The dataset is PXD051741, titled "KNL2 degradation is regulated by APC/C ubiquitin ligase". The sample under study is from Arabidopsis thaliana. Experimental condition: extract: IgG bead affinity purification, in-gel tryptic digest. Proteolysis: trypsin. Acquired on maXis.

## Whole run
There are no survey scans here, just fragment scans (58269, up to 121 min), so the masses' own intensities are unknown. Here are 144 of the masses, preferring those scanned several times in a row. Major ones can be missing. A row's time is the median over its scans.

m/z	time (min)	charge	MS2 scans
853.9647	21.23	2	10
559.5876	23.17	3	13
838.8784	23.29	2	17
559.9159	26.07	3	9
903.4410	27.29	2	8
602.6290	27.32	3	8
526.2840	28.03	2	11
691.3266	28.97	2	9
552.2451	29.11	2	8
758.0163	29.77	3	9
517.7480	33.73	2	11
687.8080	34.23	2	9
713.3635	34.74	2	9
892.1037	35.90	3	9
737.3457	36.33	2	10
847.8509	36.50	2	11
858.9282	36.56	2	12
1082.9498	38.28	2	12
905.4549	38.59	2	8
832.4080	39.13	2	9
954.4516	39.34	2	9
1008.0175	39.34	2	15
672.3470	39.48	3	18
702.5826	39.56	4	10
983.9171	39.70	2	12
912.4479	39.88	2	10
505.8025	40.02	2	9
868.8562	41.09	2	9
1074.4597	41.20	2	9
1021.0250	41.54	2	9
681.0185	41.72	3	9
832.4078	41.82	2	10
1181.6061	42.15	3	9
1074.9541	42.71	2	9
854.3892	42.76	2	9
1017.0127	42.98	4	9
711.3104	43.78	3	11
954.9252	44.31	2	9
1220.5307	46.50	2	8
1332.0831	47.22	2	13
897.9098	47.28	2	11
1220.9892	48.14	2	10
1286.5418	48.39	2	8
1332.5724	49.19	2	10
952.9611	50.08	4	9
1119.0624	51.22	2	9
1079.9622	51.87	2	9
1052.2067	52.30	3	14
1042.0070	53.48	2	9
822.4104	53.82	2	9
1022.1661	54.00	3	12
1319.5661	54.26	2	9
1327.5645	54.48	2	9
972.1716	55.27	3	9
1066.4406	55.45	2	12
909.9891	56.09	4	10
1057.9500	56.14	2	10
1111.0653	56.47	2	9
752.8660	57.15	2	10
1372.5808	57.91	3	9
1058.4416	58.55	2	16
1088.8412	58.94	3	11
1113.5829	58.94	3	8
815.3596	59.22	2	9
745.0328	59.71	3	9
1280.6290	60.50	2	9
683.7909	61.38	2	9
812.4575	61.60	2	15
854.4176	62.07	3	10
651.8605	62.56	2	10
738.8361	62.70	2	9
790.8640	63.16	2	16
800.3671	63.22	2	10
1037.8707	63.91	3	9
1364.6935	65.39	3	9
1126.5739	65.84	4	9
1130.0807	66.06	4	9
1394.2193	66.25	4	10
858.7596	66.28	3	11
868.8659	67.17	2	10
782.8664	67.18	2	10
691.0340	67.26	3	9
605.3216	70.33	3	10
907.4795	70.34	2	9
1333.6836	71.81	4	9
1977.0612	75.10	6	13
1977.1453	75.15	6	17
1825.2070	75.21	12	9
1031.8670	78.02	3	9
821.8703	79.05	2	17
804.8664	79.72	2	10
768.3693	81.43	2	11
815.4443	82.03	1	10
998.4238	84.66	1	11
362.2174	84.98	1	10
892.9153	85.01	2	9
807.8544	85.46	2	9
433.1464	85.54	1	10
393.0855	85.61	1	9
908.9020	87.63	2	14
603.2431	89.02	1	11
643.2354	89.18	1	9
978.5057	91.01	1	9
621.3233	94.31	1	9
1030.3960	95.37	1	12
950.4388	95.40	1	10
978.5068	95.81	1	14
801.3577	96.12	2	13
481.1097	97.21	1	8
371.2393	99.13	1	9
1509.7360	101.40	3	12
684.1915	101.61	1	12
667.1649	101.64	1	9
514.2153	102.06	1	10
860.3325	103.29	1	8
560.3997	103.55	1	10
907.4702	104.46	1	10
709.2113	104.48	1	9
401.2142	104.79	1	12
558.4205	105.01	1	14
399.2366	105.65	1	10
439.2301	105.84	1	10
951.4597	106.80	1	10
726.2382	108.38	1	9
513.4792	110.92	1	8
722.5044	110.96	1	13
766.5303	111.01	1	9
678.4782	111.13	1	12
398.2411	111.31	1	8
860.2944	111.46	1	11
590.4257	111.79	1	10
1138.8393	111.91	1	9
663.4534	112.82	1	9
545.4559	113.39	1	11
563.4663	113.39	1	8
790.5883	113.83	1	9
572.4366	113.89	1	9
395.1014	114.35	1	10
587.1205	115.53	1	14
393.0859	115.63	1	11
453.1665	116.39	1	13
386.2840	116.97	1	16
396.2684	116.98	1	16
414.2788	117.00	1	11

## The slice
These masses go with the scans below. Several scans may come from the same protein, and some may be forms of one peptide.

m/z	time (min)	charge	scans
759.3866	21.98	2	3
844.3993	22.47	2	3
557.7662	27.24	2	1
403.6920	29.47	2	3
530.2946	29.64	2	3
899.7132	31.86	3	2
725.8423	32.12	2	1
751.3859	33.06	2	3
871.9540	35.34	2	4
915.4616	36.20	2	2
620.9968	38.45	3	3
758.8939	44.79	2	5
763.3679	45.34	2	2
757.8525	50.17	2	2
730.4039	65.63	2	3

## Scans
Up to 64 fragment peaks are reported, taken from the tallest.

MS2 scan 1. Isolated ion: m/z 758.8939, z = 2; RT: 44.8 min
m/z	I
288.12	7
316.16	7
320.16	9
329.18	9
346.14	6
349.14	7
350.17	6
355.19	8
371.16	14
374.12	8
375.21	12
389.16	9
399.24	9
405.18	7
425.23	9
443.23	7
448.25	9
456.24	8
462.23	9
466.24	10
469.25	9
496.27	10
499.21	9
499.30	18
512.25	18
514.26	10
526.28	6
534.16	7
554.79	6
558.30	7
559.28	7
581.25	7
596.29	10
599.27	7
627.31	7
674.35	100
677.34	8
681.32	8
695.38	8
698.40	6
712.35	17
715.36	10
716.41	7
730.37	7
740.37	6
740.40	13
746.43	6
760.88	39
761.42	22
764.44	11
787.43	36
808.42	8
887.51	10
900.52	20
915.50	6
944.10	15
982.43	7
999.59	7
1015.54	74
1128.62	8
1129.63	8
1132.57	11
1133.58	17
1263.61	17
What it could be:
* GTETIDLLPETATR - 99%
Annotated peaks: 448.25 -> y4 | 674.35 -> y6 | 787.43 -> y7 | 900.52 -> y8 | 1015.54 -> y9 | 1128.62 -> y10 | 288.12 -> b3 | 389.16 -> b4 | 730.37 -> b7 | 559.28 -> y5-H2O | 371.16 -> b4-H2O | 599.27 -> b6-H2O | 712.35 -> b7-H2O

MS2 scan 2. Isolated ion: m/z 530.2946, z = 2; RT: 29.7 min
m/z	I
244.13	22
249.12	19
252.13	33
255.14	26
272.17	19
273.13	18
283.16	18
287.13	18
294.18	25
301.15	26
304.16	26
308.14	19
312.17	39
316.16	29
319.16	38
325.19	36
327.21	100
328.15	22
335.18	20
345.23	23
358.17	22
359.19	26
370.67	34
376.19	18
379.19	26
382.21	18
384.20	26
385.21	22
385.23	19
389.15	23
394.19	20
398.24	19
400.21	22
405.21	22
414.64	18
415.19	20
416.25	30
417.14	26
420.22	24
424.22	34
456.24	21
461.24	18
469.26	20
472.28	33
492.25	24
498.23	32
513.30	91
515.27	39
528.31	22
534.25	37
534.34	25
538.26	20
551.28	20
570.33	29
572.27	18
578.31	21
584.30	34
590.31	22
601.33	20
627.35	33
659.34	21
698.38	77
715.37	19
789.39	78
What it could be:
* FTIAGGPPATK - 99%
Annotated peaks: 416.25 -> y4 | 513.30 -> y5 | 570.33 -> y6 | 627.35 -> y7 | 698.38 -> y8 | 249.12 -> b2 | 398.24 -> y4-H2O

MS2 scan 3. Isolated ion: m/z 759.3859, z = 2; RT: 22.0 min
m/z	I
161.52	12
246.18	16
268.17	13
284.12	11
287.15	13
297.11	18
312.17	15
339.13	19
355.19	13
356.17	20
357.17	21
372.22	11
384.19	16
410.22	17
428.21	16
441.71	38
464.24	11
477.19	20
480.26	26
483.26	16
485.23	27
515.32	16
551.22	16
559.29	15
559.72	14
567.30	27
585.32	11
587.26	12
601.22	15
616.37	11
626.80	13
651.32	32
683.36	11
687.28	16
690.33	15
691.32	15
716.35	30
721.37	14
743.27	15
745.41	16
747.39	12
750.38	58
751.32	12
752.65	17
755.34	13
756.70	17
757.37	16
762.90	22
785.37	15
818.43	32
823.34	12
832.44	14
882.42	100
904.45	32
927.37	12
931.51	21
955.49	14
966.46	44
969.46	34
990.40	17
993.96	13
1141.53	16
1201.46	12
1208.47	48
What it could be:
* (ac)-KADTEVSETPTAVK - 60%
Annotated peaks: 246.18 -> y2 | 515.32 -> y5 | 616.37 -> y6 | 745.41 -> y7 | 832.44 -> y8 | 931.51 -> y9 | 357.17 -> b3 | 587.26 -> b5 | 755.34 -> b7-H2O | 750.38 -> precursor-H2O²⁺

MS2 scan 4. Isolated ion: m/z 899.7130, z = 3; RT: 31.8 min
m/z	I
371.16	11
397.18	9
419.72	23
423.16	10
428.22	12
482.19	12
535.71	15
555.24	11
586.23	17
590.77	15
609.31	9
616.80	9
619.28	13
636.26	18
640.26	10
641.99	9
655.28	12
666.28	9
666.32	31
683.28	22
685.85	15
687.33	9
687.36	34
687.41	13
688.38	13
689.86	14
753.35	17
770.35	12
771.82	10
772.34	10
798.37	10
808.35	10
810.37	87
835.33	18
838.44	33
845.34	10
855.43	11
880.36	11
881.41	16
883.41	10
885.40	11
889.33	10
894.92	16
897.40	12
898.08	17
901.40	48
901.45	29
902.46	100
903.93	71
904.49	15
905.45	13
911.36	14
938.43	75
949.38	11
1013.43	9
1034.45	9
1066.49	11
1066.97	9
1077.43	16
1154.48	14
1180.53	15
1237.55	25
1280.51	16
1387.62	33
What it could be:
* YGGGGGSFGGGGGGGAGSYGGGGAGAGSGGGGGFSK - 90%
Annotated peaks: 666.32 -> y8 | 753.35 -> y9 | 810.37 -> y10 | 881.41 -> y11 | 938.43 -> y12 | 1066.49 -> y14 | 1180.53 -> y16 | 590.77 -> y16²⁺ | 1237.55 -> y17 | 619.28 -> y17²⁺ | 808.35 -> y21²⁺ | 683.28 -> b8 | 911.36 -> b12 | 655.28 -> a8

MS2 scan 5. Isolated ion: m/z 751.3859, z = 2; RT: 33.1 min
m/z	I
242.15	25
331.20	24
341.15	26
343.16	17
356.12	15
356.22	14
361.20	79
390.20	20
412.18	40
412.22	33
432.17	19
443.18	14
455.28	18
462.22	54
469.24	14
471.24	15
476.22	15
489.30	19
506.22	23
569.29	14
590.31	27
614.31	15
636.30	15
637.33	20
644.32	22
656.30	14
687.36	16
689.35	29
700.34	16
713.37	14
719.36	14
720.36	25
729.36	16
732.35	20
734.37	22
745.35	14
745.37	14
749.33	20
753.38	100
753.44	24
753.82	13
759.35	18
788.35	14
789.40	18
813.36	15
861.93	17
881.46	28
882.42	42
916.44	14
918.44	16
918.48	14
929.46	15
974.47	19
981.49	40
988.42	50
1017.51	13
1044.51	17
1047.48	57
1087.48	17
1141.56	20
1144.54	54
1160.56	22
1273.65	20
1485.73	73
What it could be:
* EVLLEEQGKDWR - 98%
Annotated peaks: 361.20 -> y2 | 476.22 -> y3 | 789.40 -> y6 | 918.44 -> y7 | 1047.48 -> y8 | 1160.56 -> y9 | 1273.65 -> y10 | 637.33 -> y10²⁺ | 713.37 -> b6 | 1141.56 -> b10 | 644.32 -> y5-NH3

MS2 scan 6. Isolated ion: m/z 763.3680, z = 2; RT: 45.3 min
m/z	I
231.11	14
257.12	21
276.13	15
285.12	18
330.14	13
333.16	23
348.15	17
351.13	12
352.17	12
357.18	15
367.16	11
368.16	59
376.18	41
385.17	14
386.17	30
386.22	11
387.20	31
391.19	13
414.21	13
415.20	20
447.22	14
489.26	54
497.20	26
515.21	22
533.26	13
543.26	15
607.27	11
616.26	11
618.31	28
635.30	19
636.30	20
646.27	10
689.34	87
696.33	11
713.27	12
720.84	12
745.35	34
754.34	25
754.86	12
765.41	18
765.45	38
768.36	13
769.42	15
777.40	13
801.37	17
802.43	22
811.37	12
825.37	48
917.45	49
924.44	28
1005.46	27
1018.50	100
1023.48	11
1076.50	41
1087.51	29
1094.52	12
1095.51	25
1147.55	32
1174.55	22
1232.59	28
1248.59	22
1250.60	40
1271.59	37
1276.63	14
What it could be: none found

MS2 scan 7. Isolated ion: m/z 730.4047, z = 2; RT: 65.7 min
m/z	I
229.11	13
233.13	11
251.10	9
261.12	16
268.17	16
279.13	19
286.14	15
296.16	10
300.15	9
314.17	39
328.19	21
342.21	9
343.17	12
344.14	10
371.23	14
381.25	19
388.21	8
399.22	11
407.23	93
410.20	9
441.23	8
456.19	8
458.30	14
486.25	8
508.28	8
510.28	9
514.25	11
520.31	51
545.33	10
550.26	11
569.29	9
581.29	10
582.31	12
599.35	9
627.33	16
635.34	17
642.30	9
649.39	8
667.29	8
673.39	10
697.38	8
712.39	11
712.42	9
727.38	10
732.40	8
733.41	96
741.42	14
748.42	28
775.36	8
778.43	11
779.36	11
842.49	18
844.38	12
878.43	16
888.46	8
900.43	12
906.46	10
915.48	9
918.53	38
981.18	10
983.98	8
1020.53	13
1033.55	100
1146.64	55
What it could be:
* EAIIDGLLDLPYK - 99%
Annotated peaks: 407.23 -> y3 | 520.31 -> y4 | 635.34 -> y5 | 748.42 -> y6 | 918.53 -> y8 | 1033.55 -> y9 | 1146.64 -> y10 | 314.17 -> b3 | 712.39 -> b7 | 508.28 -> y9-H2O²⁺ | 296.16 -> b3-H2O | 581.29 -> b6-H2O | 286.14 -> internal IDG | 399.22 -> internal IIDG

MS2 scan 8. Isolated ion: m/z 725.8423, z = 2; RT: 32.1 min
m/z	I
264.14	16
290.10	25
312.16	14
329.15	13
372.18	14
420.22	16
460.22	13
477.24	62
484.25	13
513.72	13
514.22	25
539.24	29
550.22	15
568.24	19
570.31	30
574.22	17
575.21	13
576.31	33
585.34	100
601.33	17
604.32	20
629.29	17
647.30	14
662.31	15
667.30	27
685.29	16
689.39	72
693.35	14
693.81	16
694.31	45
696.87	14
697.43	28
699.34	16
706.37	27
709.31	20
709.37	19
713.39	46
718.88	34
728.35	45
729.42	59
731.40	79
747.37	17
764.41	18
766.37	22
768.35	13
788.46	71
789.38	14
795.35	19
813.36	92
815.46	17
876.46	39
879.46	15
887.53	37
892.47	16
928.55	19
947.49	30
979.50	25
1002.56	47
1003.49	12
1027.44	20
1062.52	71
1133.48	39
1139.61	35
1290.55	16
What it could be:
* SSDVDAYQPALER - 99%
Annotated peaks: 585.34 -> y5 | 713.39 -> y6 | 876.46 -> y7 | 947.49 -> y8 | 1062.52 -> y9 | 290.10 -> b3

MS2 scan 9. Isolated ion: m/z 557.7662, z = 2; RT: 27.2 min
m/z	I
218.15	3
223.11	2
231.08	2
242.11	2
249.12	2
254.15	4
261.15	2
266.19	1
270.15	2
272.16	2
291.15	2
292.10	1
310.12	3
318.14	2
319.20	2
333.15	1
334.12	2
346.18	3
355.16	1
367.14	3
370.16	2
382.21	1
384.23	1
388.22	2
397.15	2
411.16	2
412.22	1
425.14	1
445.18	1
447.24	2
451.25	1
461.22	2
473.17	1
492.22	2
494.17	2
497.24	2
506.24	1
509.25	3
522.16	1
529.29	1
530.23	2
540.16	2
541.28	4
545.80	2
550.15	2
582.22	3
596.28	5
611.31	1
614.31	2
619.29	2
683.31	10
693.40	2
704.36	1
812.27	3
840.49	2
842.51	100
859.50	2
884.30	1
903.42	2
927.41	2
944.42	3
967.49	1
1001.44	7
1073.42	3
What it could be:
* LGGGFSSYGGGR - 99%
Annotated peaks: 346.18 -> y4 | 509.25 -> y5 | 596.28 -> y6 | 683.31 -> y7 | 944.42 -> y10 | 1001.44 -> y11 | 492.22 -> y5-NH3 | 333.15 -> y7-H2O²⁺

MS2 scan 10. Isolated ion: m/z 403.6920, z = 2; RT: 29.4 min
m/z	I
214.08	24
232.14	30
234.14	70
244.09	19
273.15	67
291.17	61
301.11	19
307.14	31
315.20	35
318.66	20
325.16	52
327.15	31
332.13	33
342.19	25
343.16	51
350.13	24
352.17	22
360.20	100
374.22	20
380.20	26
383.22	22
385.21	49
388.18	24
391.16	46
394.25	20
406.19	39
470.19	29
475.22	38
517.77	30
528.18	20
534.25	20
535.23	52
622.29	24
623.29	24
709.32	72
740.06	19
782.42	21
What it could be:
* PSFDQGR - 99%
Annotated peaks: 232.14 -> y2 | 360.20 -> y3 | 475.22 -> y4 | 622.29 -> y5 | 709.32 -> y6 | 342.19 -> y3-H2O | 301.11 -> internal DQG | 350.13 -> internal SFD | 391.16 -> internal FDQ

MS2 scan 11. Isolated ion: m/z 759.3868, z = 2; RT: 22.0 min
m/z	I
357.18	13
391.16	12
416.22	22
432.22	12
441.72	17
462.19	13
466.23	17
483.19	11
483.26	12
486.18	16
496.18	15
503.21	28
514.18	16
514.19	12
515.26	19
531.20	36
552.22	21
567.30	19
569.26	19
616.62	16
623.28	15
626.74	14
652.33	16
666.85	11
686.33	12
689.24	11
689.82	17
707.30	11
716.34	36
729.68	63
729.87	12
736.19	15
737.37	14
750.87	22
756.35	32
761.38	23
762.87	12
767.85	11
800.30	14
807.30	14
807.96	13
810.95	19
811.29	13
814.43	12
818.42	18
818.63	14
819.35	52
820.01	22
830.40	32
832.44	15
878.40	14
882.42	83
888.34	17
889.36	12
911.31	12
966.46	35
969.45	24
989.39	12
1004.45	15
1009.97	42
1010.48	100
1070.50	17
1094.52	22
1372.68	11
What it could be: unknown

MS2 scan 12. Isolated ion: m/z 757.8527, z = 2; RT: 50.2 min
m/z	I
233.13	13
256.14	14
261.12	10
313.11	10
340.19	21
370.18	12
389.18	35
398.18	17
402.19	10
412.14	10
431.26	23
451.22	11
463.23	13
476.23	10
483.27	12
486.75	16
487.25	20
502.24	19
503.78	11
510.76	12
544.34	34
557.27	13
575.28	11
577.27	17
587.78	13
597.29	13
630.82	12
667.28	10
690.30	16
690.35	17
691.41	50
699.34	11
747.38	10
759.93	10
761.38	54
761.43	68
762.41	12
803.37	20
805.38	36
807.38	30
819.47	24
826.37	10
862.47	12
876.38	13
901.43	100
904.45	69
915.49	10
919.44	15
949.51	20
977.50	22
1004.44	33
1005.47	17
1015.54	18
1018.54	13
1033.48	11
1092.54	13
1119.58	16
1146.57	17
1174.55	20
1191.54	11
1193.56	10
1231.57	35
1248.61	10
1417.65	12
What it could be:
* PWGGIGAWADEAER - 80%
Annotated peaks: 690.30 -> y6 | 876.38 -> y7 | 1004.44 -> y9 | 1174.55 -> y11 | 587.78 -> y11²⁺ | 1231.57 -> y12 | 1417.65 -> y13 | 398.18 -> b4 | 1193.56 -> b12-H2O | 256.14 -> a2

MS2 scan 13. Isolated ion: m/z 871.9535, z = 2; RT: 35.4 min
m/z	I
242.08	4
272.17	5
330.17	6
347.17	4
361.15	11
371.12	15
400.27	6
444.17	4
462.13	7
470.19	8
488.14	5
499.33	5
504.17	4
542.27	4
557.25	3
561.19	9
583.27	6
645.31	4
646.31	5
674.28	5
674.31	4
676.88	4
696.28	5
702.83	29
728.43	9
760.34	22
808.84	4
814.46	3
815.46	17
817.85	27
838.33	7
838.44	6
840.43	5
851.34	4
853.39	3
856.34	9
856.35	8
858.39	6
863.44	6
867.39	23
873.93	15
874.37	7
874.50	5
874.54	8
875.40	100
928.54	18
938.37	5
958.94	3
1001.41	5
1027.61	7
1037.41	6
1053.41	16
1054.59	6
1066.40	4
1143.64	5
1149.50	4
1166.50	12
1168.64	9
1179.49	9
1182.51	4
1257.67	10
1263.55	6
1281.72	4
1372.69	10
What it could be:
* SESSALNNVENVVKPR - 90%
Annotated peaks: 272.17 -> y2 | 400.27 -> y3 | 499.33 -> y4 | 1054.59 -> y9 | 1168.64 -> y10 | 1281.72 -> y11 | 676.88 -> y12²⁺ | 444.17 -> b5-H2O | 557.25 -> b6-H2O | 863.44 -> precursor-NH3²⁺

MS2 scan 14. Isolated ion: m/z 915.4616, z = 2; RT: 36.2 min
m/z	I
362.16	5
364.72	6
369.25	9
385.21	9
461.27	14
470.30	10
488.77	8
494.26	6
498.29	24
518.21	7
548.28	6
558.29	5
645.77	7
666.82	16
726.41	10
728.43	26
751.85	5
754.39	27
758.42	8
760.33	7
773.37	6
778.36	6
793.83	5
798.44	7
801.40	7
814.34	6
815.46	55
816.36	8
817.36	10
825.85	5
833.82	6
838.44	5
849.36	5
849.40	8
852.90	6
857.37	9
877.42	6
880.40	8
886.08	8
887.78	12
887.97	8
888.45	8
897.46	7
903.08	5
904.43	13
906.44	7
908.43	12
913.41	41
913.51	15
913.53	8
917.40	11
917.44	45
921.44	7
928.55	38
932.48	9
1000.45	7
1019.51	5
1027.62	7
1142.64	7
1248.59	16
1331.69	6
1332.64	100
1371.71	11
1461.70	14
What it could be:
* IAALEPESSSSPISATNR - 90%
Annotated peaks: 548.28 -> y5 | 758.42 -> y7 | 932.48 -> y9 | 1019.51 -> y10 | 1332.64 -> y13 | 666.82 -> y13²⁺ | 369.25 -> b4 | 498.29 -> b5 | 470.30 -> a5 | 385.21 -> internal AALE

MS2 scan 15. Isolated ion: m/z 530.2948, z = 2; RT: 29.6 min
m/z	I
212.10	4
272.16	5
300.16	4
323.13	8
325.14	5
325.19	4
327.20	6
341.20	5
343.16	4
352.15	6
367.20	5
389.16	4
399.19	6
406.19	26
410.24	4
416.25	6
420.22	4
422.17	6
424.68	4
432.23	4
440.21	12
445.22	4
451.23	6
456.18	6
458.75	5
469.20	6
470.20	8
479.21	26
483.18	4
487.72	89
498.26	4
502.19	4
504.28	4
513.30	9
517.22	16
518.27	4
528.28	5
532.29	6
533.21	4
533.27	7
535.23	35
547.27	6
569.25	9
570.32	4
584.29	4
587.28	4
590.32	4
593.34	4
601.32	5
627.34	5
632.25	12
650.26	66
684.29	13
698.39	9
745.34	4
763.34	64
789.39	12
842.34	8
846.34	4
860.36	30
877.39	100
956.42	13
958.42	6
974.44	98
Same precursor as scan 2 and at about the same time. The peaks in common include that scan's y4, y5, y6, y7 and y8.
What it could be:
* FTIAGGPPATK - 90%
Annotated peaks: 416.25 -> y4 | 513.30 -> y5 | 570.32 -> y6 | 627.34 -> y7 | 698.39 -> y8

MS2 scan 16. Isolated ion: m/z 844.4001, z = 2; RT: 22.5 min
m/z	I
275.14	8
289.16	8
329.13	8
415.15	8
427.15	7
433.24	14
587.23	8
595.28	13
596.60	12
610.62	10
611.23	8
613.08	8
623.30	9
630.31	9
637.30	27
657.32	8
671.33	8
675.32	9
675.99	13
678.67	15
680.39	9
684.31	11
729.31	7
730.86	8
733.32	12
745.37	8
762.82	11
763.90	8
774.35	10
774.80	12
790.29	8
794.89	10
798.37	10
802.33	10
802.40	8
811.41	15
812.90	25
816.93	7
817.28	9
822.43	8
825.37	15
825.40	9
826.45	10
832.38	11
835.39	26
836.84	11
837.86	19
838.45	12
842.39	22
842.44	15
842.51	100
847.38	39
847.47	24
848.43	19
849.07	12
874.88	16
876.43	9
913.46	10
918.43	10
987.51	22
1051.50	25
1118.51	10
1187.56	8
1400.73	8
What it could be:
* EIHEQPESLTTTM(ox)R - 60%
Annotated peaks: 825.40 -> y7 | 1051.50 -> y9 | 637.30 -> b5 | 987.51 -> y9-CH4SO | 675.32 -> b12-NH3²⁺ | 835.39 -> precursor-H2O²⁺

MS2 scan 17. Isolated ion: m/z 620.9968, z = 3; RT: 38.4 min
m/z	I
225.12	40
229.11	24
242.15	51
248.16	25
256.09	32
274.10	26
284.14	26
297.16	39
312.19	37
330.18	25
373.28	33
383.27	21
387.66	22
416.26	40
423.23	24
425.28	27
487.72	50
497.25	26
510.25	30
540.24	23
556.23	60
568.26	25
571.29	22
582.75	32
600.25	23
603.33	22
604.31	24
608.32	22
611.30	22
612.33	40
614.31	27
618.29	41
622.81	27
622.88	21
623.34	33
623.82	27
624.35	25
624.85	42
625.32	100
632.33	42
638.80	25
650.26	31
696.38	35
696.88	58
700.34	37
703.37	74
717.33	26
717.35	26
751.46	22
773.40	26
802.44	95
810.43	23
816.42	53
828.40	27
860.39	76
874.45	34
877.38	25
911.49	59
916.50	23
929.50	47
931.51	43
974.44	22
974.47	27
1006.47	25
What it could be:
* LQNNPADLENHEILLK - 90%
Annotated peaks: 373.28 -> y3 | 612.33 -> y10²⁺ | 696.38 -> y12²⁺ | 810.43 -> y14²⁺ | 874.45 -> y15²⁺ | 242.15 -> b2 | 603.33 -> y10-H2O²⁺ | 225.12 -> b2-NH3 | 696.88 -> y12²⁺ M+1

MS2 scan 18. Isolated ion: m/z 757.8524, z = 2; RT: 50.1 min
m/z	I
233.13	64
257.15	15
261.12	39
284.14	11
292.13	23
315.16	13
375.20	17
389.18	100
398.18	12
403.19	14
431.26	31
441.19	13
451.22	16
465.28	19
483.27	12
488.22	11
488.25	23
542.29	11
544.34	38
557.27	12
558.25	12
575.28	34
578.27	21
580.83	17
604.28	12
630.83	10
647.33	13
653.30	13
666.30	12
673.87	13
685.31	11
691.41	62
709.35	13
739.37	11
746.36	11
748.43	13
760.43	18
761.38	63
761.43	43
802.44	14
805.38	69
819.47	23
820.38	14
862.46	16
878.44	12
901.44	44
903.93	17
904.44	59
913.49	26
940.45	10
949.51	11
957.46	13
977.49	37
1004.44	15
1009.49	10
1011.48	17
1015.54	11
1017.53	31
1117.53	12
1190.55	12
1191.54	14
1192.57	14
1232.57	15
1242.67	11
What it could be:
* PWGGIGAWADEAER - 40%
Annotated peaks: 375.20 -> y3 | 1004.44 -> y9 | 1117.53 -> y10 | 284.14 -> b2 | 398.18 -> b4 | 1011.48 -> b10 | 878.44 -> b9-H2O

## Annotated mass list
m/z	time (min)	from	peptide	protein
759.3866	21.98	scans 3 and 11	(ac)-KADTEVSETPTAVK (uncertain)	EIF4B2, if the peptide is right
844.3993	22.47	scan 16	EIHEQPESLTTTM(ox)R (uncertain)	GFAT1, if the peptide is right
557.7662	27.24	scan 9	LGGGFSSYGGGR	EIF4B2
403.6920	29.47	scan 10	PSFDQGR	EIF4B2 (or a close relative)
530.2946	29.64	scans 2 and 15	FTIAGGPPATK	hypothetical protein (A0A7G2DWB9)
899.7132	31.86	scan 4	YGGGGGSFGGGGGGGAGSYGGGGAGAGSGGGGGFSK	EIF4B2
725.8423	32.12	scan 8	SSDVDAYQPALER	RING-type E3 ubiquitin transferase (A0A5S9XIC5)
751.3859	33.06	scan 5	EVLLEEQGKDWR	EIF4B2 (or a close relative)
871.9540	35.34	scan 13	SESSALNNVENVVKPR	EIF4B2
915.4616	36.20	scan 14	IAALEPESSSSPISATNR	ICR3
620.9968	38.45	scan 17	LQNNPADLENHEILLK	ICR3
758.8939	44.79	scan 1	GTETIDLLPETATR	hypothetical protein (A0A7G2DWB9)
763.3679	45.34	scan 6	unknown	-
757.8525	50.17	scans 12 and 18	PWGGIGAWADEAER (uncertain)	EIF4B2, if the peptide is right
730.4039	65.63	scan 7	EAIIDGLLDLPYK	GFAT1

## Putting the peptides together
- Scans 1, 2 and 15: 2 peptides of hypothetical protein (AT9943_LOCUS3398, A0A7G2DWB9). These scans cover residues 290-303 and 392-402 of its 792 residues.
- Scans 4, 5, 9, 10 and 13: 5 peptides of Eukaryotic translation initiation factor 4B2 (EIF4B2, Q9SAD7). These scans cover residues 97-108, 174-180, 185-220, 345-360 and 373-384 of its 549 residues. 2 of the peptides could also come from a close relative. Scans 3, 12 and 18 may belong here too.
- Scans 14 and 17: 2 peptides of Interactor of constitutive active ROPs 3 (ICR3, Q9LSS5). These scans cover residues 27-44 and 289-304 of its 564 residues.